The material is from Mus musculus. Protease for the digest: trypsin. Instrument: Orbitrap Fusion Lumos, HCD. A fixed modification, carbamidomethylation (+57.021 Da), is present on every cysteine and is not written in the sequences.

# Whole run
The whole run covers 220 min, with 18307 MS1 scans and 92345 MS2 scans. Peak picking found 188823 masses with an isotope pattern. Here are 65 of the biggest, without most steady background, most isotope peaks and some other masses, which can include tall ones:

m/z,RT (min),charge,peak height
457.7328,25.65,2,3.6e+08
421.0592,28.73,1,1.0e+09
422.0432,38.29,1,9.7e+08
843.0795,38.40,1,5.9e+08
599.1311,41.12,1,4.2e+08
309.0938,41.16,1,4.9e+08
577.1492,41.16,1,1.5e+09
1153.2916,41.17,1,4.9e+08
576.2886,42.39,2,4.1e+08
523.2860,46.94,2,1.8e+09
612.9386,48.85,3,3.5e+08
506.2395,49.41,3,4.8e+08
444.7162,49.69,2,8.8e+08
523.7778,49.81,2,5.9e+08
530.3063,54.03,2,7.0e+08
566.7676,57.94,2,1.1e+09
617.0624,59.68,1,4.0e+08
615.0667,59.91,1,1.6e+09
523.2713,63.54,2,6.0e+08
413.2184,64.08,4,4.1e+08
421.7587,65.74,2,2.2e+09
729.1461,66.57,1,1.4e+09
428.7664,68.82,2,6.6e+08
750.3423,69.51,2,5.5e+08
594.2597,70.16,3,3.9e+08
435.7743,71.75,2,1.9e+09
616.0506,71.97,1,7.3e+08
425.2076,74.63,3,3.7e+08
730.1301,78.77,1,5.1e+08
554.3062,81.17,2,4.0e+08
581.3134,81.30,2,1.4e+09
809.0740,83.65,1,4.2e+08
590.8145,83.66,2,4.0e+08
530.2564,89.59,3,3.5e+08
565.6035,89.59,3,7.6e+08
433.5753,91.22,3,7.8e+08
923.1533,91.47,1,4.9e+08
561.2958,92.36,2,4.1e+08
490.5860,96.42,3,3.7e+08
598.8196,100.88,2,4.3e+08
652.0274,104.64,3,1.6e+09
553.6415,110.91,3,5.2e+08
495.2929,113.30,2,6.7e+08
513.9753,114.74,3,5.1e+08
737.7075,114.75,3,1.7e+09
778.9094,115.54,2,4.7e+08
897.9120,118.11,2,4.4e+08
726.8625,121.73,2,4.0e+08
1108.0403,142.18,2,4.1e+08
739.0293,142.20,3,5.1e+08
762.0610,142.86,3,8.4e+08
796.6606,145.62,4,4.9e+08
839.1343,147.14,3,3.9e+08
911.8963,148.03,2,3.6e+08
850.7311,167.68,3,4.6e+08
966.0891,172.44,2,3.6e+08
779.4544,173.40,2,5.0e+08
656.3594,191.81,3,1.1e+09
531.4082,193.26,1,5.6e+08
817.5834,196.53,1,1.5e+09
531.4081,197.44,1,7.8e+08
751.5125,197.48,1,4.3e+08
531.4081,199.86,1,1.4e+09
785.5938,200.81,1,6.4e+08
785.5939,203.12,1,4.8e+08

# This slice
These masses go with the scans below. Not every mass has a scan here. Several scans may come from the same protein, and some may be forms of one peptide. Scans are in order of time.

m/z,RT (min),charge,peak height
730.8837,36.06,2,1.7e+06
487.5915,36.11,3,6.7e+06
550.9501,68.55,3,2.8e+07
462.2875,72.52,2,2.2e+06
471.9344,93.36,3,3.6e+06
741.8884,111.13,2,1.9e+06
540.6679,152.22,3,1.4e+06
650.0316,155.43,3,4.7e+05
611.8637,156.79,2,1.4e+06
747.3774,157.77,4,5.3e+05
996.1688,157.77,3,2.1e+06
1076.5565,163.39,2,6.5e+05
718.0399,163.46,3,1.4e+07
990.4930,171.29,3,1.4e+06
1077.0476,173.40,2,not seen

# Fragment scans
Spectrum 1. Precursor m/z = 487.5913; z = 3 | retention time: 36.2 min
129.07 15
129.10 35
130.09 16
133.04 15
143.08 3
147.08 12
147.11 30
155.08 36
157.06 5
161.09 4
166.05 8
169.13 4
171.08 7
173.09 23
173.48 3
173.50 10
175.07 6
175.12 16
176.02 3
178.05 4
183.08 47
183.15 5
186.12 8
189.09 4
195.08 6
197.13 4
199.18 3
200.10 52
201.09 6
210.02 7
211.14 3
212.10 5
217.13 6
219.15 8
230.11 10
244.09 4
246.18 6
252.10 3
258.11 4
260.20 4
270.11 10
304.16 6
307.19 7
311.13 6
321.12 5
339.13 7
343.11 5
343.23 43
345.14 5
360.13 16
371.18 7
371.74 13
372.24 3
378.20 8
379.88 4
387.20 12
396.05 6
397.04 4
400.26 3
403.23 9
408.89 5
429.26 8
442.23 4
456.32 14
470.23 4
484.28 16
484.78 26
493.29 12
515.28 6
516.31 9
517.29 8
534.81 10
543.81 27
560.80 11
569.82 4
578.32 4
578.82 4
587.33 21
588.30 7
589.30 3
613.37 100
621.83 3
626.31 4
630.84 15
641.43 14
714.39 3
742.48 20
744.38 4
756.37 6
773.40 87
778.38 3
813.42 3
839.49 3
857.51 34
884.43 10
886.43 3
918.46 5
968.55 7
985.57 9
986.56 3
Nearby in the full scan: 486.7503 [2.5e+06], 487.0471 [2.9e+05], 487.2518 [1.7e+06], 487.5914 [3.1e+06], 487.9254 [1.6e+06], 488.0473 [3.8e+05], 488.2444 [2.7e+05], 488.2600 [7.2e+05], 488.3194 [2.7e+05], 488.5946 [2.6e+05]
Assignments:
| m/z | ion |
|---|---|
| 147.11 | y1 |
| 246.18 | y2 |
| 343.23 | y3 |
| 456.32 | y4 |
| 641.43 | y6 |
| 742.48 | y7 |
| 371.74 | y7++ |
| 857.51 | y8 |
| 429.26 | y8++ |
| 985.57 | y9 |
| 493.29 | y9++ |
| 543.81 | y10++ |
| 587.33 | y11++ |
| 630.84 | y12++ |
| 201.09 | b2 |
| 129.10 | y1-H2O |
| 130.09 | y1-NH3 |
| 839.49 | y8-H2O |
| 968.55 | y9-NH3 |
| 484.28 | y9-H2O++ |
| 484.78 | y9-NH3++ |
| 534.81 | y10-H2O++ |
| 578.32 | y11-H2O++ |
| 621.83 | y12-H2O++ |
| 183.08 | b2-H2O |
| 270.11 | b3-H2O |
| 173.09 | a2 |
| 345.14 | int. TQD |
| 400.26 | int. TGKL |
| 578.82 | y11-H2O++ isotope |
Potential peptides: {"EASSTQDTGKLPVK": "secure, 99%"}
Probable second peptide in the scan: AQCPIVER, 2+, precursor 486.75. Ions: y1 175.12, b2 200.10, y2 304.16, b3 360.13, y3 403.23, y4 516.31, y5 613.37, y6 773.40

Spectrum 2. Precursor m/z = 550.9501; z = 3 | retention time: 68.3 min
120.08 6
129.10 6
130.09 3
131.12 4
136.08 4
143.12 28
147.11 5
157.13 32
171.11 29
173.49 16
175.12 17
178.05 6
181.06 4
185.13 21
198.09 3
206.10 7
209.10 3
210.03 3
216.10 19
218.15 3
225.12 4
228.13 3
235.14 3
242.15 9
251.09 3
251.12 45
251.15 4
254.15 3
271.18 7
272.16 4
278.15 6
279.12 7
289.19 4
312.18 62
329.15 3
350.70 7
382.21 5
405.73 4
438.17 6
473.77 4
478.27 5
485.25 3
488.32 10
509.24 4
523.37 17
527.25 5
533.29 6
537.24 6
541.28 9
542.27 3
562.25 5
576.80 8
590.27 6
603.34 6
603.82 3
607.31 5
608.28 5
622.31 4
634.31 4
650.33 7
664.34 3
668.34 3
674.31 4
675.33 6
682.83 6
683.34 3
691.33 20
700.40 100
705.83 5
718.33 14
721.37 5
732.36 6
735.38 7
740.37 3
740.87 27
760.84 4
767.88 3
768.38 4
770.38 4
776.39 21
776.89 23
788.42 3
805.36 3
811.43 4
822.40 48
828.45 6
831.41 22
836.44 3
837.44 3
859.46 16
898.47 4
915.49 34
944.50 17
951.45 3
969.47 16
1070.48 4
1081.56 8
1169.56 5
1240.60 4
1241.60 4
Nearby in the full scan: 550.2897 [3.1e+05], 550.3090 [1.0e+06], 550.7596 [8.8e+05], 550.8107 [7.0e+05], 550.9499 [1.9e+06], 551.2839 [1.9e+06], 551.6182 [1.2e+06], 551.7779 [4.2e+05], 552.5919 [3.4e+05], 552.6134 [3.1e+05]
Assignments:
| m/z | ion |
|---|---|
| 147.11 | y1 |
| 218.15 | y2 |
| 289.19 | y3 |
| 485.25 | y9++ |
| 542.27 | y10++ |
| 129.10 | y1-H2O |
| 130.09 | y1-NH3 |
| 271.18 | y3-H2O |
| 272.16 | y3-NH3 |
| 120.08 | b2-H2O++ |
| 664.34 | b6-H2O |
Potential peptides: {"KQVPDNPPDLEEAAK": "uncertain, 40%", "something else": "uncertain, 60%"}
Probable second peptide in the scan: ALSQPDTVLR, 2+, precursor 550.31. Ions: y1 175.12, b2 185.13, y4 488.32, y6 700.40, y7 828.45, y8 915.49

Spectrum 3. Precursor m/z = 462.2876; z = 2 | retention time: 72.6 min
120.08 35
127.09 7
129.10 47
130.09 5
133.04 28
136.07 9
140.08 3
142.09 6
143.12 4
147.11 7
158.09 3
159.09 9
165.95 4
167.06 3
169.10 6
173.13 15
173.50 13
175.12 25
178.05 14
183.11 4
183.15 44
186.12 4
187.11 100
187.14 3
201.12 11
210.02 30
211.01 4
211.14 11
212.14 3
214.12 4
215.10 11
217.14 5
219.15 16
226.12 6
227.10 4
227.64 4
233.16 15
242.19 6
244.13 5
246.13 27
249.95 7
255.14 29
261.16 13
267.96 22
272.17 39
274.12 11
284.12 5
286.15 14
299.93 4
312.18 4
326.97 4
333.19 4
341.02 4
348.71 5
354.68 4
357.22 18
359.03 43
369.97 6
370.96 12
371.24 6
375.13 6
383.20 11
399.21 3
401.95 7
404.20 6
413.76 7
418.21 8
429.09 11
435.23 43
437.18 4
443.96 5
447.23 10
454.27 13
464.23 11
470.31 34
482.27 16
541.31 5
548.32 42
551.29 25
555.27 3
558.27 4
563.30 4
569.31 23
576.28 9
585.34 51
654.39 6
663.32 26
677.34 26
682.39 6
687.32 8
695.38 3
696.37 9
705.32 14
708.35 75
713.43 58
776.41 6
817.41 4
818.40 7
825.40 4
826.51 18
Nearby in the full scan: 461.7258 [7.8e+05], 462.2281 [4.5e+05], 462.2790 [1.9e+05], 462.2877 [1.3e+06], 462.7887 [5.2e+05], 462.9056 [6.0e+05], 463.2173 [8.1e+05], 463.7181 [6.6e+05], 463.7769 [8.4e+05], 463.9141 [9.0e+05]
Assignments:
| m/z | ion |
|---|---|
| 175.12 | y1 |
| 272.17 | y2 |
| 371.24 | y3 |
| 470.31 | y4 |
| 585.34 | y5 |
| 713.43 | y6 |
| 357.22 | y6++ |
| 826.51 | y7 |
| 413.76 | y7++ |
| 211.14 | b2 |
| 158.09 | y1-NH3 |
| 255.14 | y2-NH3 |
| 348.71 | y6-NH3++ |
| 183.15 | a2 |
Potential peptides: {"PLKDVVPR": "secure, 99%"}

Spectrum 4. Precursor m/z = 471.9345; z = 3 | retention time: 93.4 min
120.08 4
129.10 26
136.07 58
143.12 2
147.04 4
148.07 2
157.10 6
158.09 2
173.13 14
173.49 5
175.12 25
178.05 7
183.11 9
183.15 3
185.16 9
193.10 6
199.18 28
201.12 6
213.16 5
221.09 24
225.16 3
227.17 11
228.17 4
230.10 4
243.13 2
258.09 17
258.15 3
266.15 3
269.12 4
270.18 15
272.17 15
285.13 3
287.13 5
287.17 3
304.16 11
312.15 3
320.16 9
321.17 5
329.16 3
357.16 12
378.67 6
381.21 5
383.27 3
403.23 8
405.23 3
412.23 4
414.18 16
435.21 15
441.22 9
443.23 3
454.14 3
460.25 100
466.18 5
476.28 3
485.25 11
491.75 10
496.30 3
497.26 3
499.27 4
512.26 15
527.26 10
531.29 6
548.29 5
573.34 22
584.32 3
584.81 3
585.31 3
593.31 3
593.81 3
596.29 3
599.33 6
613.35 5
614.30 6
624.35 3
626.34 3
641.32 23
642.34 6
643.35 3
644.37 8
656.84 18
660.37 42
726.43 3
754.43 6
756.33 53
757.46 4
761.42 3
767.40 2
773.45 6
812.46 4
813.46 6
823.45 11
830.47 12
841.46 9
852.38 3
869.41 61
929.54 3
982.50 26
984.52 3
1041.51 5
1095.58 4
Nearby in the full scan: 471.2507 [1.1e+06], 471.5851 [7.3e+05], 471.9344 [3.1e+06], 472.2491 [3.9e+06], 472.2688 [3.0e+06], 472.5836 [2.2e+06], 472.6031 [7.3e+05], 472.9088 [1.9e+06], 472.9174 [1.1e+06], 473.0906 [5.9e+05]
Assignments:
| m/z | ion |
|---|---|
| 175.12 | y1 |
| 304.16 | y2 |
| 403.23 | y3 |
| 460.25 | y4 |
| 573.34 | y5 |
| 287.17 | y5++ |
| 660.37 | y6 |
| 773.45 | y7 |
| 830.47 | y8 |
| 929.54 | y9 |
| 593.81 | y11++ |
| 643.35 | y12++ |
| 228.17 | b2 |
| 485.25 | b4 |
| 243.13 | b4++ |
| 584.32 | b5 |
| 321.17 | b6++ |
| 754.43 | b7 |
| 841.46 | b8 |
| 158.09 | y1-NH3 |
| 287.13 | y2-NH3 |
| 443.23 | y4-NH3 |
| 812.46 | y8-H2O |
| 584.81 | y11-H2O++ |
| 585.31 | y11-NH3++ |
| 823.45 | b8-H2O |
| 412.23 | b8-H2O++ |
| 726.43 | a7 |
| 813.46 | a8 |
| 258.15 | int. GLS |
| 270.18 | int. VGL |
| 357.16 | int. VPC |
| 414.18 | int. PCVG |
| 527.26 | int. PCVGL |
Potential peptides: {"KVPCVGLSIGVER": "secure, 99%"}
Probable second peptide in the scan: YGVIILDEAHER, 3+, precursor 472.25. Ions: b2 221.09, b3 320.16, y3 441.22, y4 512.26, y6 756.33, y7 869.41, y8 982.50, y9 1095.58

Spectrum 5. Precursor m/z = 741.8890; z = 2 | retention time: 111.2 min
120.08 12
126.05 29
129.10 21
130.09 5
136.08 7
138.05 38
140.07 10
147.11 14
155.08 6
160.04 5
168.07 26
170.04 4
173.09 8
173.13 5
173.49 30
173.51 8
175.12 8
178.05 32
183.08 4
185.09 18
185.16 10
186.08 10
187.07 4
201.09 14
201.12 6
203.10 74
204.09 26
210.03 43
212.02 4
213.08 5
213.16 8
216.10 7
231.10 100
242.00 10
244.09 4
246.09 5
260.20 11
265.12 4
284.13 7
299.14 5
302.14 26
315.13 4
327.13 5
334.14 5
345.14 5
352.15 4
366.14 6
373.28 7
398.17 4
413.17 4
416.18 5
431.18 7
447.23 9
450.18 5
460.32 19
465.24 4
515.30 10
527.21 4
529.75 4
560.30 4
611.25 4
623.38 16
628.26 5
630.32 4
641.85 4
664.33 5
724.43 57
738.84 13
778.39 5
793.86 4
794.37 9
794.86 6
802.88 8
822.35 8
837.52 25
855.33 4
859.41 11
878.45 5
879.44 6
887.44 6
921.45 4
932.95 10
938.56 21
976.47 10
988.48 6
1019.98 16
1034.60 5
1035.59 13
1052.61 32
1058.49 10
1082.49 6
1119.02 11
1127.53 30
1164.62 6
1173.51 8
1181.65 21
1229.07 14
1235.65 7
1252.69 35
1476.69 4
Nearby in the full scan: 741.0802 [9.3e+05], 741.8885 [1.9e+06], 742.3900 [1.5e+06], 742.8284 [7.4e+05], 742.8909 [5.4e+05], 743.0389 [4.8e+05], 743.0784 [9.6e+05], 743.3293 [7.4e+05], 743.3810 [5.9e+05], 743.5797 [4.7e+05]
Assignments:
| m/z | ion |
|---|---|
| 147.11 | y1 |
| 260.20 | y2 |
| 373.28 | y3 |
| 460.32 | y4 |
| 623.38 | y5 |
| 724.43 | y6 |
| 837.52 | y7 |
| 938.56 | y8 |
| 1052.61 | y9 |
| 1181.65 | y10 |
| 1252.69 | y11 |
| 231.10 | b2 |
| 302.14 | b3 |
| 431.18 | b4 |
| 129.10 | y1-H2O |
| 130.09 | y1-NH3 |
| 1034.60 | y9-H2O |
| 1035.59 | y9-NH3 |
| 1164.62 | y10-NH3 |
| 1235.65 | y11-NH3 |
| 213.08 | b2-H2O |
| 284.13 | b3-H2O |
| 413.17 | b4-H2O |
| 527.21 | b5-H2O |
| 628.26 | b6-H2O |
| 203.10 | a2 |
| 173.09 | int. EA-CO |
| 173.13 | int. SL-CO |
| 201.09 | int. EA |
| 201.12 | int. SL |
| 216.10 | int. NT |
| 244.09 | int. EN |
| 327.13 | int. ENT-H2O |
| 345.14 | int. ENT |
| 352.15 | int. TYS |
| 416.18 | int. AENT |
| 465.24 | int. ITYS |
| 136.08 | immonium Y |
Potential peptides: {"TEAENTITYSLLK": "secure, 99%"}

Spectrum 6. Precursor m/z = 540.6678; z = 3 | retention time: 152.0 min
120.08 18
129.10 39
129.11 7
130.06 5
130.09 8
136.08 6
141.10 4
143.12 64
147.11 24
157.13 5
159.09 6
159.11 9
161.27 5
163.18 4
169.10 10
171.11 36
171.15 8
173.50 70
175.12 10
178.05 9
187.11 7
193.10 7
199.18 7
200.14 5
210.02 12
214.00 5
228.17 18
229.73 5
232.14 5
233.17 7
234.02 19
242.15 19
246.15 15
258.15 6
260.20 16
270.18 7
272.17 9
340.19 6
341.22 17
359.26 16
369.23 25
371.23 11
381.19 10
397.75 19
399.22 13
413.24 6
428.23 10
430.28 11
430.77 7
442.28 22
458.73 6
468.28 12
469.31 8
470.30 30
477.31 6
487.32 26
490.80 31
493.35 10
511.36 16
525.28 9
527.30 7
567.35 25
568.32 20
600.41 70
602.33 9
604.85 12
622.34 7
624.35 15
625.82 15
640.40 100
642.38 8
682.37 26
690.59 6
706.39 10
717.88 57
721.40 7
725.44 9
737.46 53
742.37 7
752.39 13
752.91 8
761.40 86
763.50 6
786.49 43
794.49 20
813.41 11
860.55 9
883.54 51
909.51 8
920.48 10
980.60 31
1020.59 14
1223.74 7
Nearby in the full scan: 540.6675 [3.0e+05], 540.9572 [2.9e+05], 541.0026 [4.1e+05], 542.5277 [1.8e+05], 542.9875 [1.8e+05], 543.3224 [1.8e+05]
Assignments:
| m/z | ion |
|---|---|
| 147.11 | y1 |
| 260.20 | y2 |
| 359.26 | y3 |
| 487.32 | y4 |
| 600.41 | y5 |
| 786.49 | y6 |
| 883.54 | y7 |
| 442.28 | y7++ |
| 980.60 | y8 |
| 490.80 | y8++ |
| 725.44 | y12++ |
| 171.11 | b2 |
| 270.18 | b3 |
| 511.36 | b5 |
| 640.40 | b6 |
| 737.46 | b7 |
| 369.23 | b7++ |
| 1020.59 | b9 |
| 129.10 | y1-H2O |
| 130.09 | y1-NH3 |
| 470.30 | y4-NH3 |
| 493.35 | b5-H2O |
| 143.12 | a2 |
| 228.17 | int. VK |
| 242.15 | int. IQ |
| 340.19 | int. LEP |
| 341.22 | int. IQV |
| 371.23 | int. KLE |
| 381.19 | int. PPW |
| 428.23 | int. WIQ |
| 468.28 | int. KLEP |
| 527.30 | int. WIQV |
| 624.35 | int. PWIQV |
| 721.40 | int. PPWIQV |
| 159.09 | immonium W |
Potential peptides: {"AVVKLEPPWIQVLK": "secure, 99%"}

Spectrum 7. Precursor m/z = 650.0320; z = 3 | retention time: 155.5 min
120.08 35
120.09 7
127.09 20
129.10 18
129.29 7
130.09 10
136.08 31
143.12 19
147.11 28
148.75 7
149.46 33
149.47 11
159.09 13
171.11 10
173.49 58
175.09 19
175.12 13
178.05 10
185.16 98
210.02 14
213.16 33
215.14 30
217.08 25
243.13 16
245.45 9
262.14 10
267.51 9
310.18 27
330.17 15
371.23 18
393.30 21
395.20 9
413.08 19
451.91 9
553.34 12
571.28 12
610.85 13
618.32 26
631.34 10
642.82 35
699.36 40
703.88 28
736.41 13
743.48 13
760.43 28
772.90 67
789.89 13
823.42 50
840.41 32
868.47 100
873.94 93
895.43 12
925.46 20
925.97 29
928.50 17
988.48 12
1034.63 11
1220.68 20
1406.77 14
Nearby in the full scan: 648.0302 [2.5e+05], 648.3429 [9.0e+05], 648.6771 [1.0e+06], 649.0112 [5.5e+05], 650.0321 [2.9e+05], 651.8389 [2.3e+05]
Assignments:
| m/z | ion |
|---|---|
| 147.11 | y1 |
| 310.18 | y2 |
| 736.41 | y6 |
| 1034.63 | y9 |
| 553.34 | y10++ |
| 1220.68 | y11 |
| 610.85 | y11++ |
| 1406.77 | y12 |
| 703.88 | y12++ |
| 760.43 | y13++ |
| 868.47 | y15++ |
| 213.16 | b2 |
| 129.10 | y1-H2O |
| 130.09 | y1-NH3 |
| 185.16 | a2 |
| 330.17 | int. SEL |
| 136.08 | immonium Y |
| 159.09 | immonium W |
Potential peptides: {"LVSELWDAGIKAELLYK": "secure, 99%"}

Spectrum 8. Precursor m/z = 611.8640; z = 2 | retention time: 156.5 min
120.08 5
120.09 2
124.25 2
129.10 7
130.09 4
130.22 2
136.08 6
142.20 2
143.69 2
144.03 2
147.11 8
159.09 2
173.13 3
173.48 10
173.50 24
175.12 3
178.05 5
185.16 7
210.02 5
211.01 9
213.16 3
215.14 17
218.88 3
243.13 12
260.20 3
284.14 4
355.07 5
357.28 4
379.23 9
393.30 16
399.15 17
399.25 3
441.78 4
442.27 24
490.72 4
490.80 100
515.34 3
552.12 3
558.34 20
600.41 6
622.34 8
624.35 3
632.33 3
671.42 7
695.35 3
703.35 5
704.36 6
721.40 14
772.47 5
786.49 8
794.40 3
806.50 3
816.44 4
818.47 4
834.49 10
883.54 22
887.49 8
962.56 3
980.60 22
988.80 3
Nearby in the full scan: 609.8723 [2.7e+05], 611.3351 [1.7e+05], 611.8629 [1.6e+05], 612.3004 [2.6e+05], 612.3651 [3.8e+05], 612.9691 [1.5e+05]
Against scan 6, the neutral mass is about 397.27 Da lighter. Recurring here: scan 6's y1, y2, y5, y6, y7, y7++, y8 and y8++. Shifted by that mass: scan 6's b6 to 243.13 (b2 here).
Assignments:
| m/z | ion |
|---|---|
| 147.11 | y1 |
| 260.20 | y2 |
| 600.41 | y5 |
| 786.49 | y6 |
| 883.54 | y7 |
| 442.27 | y7++ |
| 980.60 | y8 |
| 490.80 | y8++ |
| 243.13 | b2 |
| 129.10 | y1-H2O |
| 130.09 | y1-NH3 |
| 215.14 | a2 |
| 185.16 | int. VL-CO |
| 213.16 | int. VL |
| 284.14 | int. PW |
| 622.34 | int. PPWIQ |
| 624.35 | int. PWIQV |
| 721.40 | int. PPWIQV |
| 159.09 | immonium W |
Potential peptides: {"LEPPWIQVLK": "secure, 99%"}

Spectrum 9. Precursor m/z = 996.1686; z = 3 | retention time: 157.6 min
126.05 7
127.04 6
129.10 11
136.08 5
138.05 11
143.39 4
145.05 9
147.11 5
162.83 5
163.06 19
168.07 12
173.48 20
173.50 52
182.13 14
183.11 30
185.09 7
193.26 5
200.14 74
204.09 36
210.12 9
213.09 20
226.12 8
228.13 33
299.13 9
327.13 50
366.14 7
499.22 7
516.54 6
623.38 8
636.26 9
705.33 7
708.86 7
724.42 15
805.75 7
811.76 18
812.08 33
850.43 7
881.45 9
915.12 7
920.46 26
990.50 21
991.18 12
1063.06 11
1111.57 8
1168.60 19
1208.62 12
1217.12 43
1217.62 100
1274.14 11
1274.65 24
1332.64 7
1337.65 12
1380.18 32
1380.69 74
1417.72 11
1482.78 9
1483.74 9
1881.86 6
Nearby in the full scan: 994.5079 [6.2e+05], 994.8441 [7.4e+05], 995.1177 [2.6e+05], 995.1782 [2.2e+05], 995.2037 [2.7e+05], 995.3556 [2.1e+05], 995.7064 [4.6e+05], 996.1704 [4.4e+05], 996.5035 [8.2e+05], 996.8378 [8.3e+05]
Compared with scan 5, this peptide measures about 1503.72 Da heavier. The peaks in common include that scan's y1, y5 and y6.
Assignments:
| m/z | ion |
|---|---|
| 147.11 | y1 |
| 623.38 | y5 |
| 724.42 | y6 |
| 1482.78 | y13 |
| 1168.60 | y21++ |
| 1217.12 | y22++ |
| 1274.14 | y23++ |
| 1380.18 | y25++ |
| 920.46 | y25+++ |
| 228.13 | b2 |
| 129.10 | y1-H2O |
| 1111.57 | y20-NH3++ |
| 1208.62 | y22-NH3++ |
| 210.12 | b2-H2O |
| 200.14 | a2 |
| 990.50 | prec-NH3+++ |
| 327.13 | int. PDN |
| 636.26 | int. PDNPPD |
| 136.08 | immonium Y |
| 1217.62 | y22++ isotope |
| 1274.65 | y23++ isotope |
| 1380.69 | y25++ isotope |
Potential peptides: {"QVPDNPPDLEEAAKTEAENTITYSLLK": "probable, 90%"}

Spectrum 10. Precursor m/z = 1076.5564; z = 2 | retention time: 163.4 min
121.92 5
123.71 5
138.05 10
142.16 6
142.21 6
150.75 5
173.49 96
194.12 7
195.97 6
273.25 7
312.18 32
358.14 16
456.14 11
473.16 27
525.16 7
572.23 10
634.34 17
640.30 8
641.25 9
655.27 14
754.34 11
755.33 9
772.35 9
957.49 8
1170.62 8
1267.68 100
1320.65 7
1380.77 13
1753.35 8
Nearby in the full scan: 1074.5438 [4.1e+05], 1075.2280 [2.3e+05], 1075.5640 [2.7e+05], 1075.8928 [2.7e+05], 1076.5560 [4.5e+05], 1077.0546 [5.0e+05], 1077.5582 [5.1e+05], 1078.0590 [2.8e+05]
Assignments:
| m/z | ion |
|---|---|
| 312.18 | y2 |
| 1170.62 | y10 |
| 1267.68 | y11 |
| 634.34 | y11++ |
| 1380.77 | y12 |
| 358.14 | b3 |
| 473.16 | b4 |
| 572.23 | b5 |
| 772.35 | b7 |
| 456.14 | b4-NH3 |
| 641.25 | b6-H2O |
| 754.34 | b7-H2O |
| 755.33 | b7-NH3 |
Potential peptides: {"NNEDVSIIPPLFTVSVDHR": "probable, 90%"}

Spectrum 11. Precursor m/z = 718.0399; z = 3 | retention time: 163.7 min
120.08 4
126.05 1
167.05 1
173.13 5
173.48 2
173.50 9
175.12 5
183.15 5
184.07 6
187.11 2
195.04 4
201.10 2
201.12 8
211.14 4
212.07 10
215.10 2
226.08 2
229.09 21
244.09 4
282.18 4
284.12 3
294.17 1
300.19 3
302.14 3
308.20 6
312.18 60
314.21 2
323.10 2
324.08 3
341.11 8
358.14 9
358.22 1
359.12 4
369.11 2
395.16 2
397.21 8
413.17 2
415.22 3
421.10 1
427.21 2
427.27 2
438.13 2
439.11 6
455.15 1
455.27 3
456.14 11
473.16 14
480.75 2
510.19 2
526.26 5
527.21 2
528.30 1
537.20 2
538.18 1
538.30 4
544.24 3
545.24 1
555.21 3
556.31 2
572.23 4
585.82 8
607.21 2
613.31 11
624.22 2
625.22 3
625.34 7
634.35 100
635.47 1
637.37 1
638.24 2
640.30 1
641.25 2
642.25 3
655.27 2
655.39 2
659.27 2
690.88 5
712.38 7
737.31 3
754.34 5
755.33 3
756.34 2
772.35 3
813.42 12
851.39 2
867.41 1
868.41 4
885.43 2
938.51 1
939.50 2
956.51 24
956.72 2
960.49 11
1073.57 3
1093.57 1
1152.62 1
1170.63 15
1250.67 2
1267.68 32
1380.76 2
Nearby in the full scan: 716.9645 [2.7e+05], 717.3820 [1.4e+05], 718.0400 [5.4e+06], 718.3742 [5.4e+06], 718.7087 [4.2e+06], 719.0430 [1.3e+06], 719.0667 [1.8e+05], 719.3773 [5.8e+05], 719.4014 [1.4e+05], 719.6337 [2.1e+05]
The same neutral mass as scan 10, at another charge and at about the same time. The peaks in common include scan 10's b4, b5, b7, y2, y10, y11, y11++ and y12.
Assignments:
| m/z | ion |
|---|---|
| 175.12 | y1 |
| 312.18 | y2 |
| 427.21 | y3 |
| 613.31 | y5 |
| 712.38 | y6 |
| 813.42 | y7 |
| 960.49 | y8 |
| 480.75 | y8++ |
| 1073.57 | y9 |
| 1170.63 | y10 |
| 585.82 | y10++ |
| 1267.68 | y11 |
| 634.35 | y11++ |
| 1380.76 | y12 |
| 690.88 | y12++ |
| 229.09 | b2 |
| 358.14 | b3 |
| 473.16 | b4 |
| 572.23 | b5 |
| 659.27 | b6 |
| 772.35 | b7 |
| 885.43 | b8 |
| 294.17 | y2-H2O |
| 1152.62 | y10-H2O |
| 625.34 | y11-H2O++ |
| 212.07 | b2-NH3 |
| 341.11 | b3-NH3 |
| 455.15 | b4-H2O |
| 456.14 | b4-NH3 |
| 555.21 | b5-NH3 |
| 641.25 | b6-H2O |
| 754.34 | b7-H2O |
| 755.33 | b7-NH3 |
| 868.41 | b8-NH3 |
| 201.10 | a2 |
| 173.13 | int. SI-CO |
| 183.15 | int. IP-CO |
| 187.11 | int. VS |
| 201.12 | int. SI |
| 211.14 | int. IP |
| 215.10 | int. DV |
| 226.08 | int. NE-H2O |
| 244.09 | int. NE |
| 282.18 | int. VSI-H2O |
| 284.12 | int. DVS-H2O |
| 300.19 | int. VSI |
| 302.14 | int. DVS |
| 308.20 | int. IPP |
| 314.21 | int. SII |
| 358.22 | int. PLF |
| 359.12 | int. NED |
| 415.22 | int. DVSI |
| 455.27 | int. PPLF |
| 556.31 | int. PPLFT |
| 655.39 | int. PPLFTV |
| 120.08 | immonium F |
Potential peptides: {"NNEDVSIIPPLFTVSVDHR": "secure, 99%"}

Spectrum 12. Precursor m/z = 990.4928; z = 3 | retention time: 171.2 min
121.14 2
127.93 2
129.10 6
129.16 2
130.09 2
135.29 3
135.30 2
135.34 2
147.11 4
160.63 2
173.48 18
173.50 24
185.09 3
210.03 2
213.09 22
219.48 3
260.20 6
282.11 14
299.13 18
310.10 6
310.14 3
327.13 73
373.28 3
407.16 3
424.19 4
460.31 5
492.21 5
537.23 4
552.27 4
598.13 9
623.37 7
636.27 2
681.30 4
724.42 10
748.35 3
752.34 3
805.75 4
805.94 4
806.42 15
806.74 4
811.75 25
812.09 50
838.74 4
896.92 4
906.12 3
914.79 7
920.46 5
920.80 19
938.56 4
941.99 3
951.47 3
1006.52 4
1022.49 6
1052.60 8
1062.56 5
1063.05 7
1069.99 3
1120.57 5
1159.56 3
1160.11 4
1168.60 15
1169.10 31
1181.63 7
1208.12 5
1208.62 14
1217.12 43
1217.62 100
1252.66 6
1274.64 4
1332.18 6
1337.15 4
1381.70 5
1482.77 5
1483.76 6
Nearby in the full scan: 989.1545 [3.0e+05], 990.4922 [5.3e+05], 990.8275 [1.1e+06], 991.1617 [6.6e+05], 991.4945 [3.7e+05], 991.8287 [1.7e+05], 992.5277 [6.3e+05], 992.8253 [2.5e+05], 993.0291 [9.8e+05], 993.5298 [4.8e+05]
Compared with scan 9, the neutral mass is about 17.03 Da lighter. Shared peaks include that scan's y1, y5, y6, y13, y21++ and y22++.
Assignments:
| m/z | ion |
|---|---|
| 147.11 | y1 |
| 260.20 | y2 |
| 373.28 | y3 |
| 460.31 | y4 |
| 623.37 | y5 |
| 724.42 | y6 |
| 938.56 | y8 |
| 1052.60 | y9 |
| 1181.63 | y10 |
| 1252.66 | y11 |
| 1482.77 | y13 |
| 805.94 | y14++ |
| 1062.56 | y19++ |
| 1168.60 | y21++ |
| 1217.12 | y22++ |
| 537.23 | b5 |
| 129.10 | y1-H2O |
| 130.09 | y1-NH3 |
| 1208.12 | y22-H2O++ |
| 1208.62 | y22-NH3++ |
| 310.14 | int. PPD |
| 327.13 | int. PDN |
| 552.27 | int. PPDLE |
| 1063.05 | y19++ isotope |
| 1169.10 | y21++ isotope |
| 1217.62 | y22++ isotope |
| 1483.76 | y13 isotope |
Potential peptides: {"(pyro)-QVPDNPPDLEEAAKTEAENTITYSLLK": "secure, 99%"}

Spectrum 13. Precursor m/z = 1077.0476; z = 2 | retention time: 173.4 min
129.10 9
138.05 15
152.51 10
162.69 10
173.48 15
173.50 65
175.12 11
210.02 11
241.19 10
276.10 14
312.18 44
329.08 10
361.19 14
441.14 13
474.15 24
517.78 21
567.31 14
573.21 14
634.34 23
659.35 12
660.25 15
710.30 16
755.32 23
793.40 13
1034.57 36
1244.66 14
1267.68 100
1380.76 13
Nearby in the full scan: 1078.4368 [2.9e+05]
Relative to scan 10, the neutral mass is about 0.98 Da heavier. The peaks in common include scan 10's y2, y11, y11++ and y12. Moved by the same mass: that scan's b4 to 474.15, b5 to 573.21.
Assignments:
| m/z | ion |
|---|---|
| 175.12 | y1 |
| 312.18 | y2 |
| 1267.68 | y11 |
| 634.34 | y11++ |
| 1380.76 | y12 |
| 474.15 | b4 |
| 573.21 | b5 |
| 660.25 | b6 |
| 755.32 | b7-H2O |
Potential peptides: {"N(deam)NEDVSIIPPLFTVSVDHR": "uncertain, 60%", "NN(deam)EDVSIIPPLFTVSVDHR": "outside chance, 25%"}
The site of the modification is ambiguous.

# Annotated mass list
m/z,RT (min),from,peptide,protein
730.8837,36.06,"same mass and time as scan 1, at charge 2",EASSTQDTGKLPVK,Csk
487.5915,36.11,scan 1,EASSTQDTGKLPVK,Csk
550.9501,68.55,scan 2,KQVPDNPPDLEEAAK (only a guess),"a variant or close relative of Fcgr2, if the peptide is right"
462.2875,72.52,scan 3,PLKDVVPR,Csk
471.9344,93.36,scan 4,KVPCVGLSIGVER,Hars1
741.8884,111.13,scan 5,TEAENTITYSLLK,Fcgr2
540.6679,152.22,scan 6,AVVKLEPPWIQVLK,Fcgr2
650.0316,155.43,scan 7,LVSELWDAGIKAELLYK,Hars1
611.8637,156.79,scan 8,LEPPWIQVLK,Fcgr2
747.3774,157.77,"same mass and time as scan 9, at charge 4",QVPDNPPDLEEAAKTEAENTITYSLLK,a variant or close relative of Fcgr2
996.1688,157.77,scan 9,QVPDNPPDLEEAAKTEAENTITYSLLK,a variant or close relative of Fcgr2
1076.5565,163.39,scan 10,NNEDVSIIPPLFTVSVDHR,Ssr4
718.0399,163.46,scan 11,NNEDVSIIPPLFTVSVDHR,Ssr4
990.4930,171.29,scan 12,(pyro)-QVPDNPPDLEEAAKTEAENTITYSLLK,a variant or close relative of Fcgr2
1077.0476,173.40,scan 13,N(deam)NEDVSIIPPLFTVSVDHR (site uncertain),Ssr4

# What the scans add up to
- Scans 1 and 3: 2 peptides of Tyrosine-protein kinase CSK (Csk, P41241). These scans cover residues 338-351 and 391-398 of its 450 residues.
- Scans 4 and 7: 2 peptides of Histidine--tRNA ligase, cytoplasmic (Hars1, Q61035). These scans cover residues 376-388 and 427-443 of its 509 residues.
- Scans 5, 6, 8, 9 and 12: 4 peptides of Low affinity immunoglobulin gamma Fc region receptor II (Fcgr2, P08101) or of its close relatives. Scan 2 may belong here too.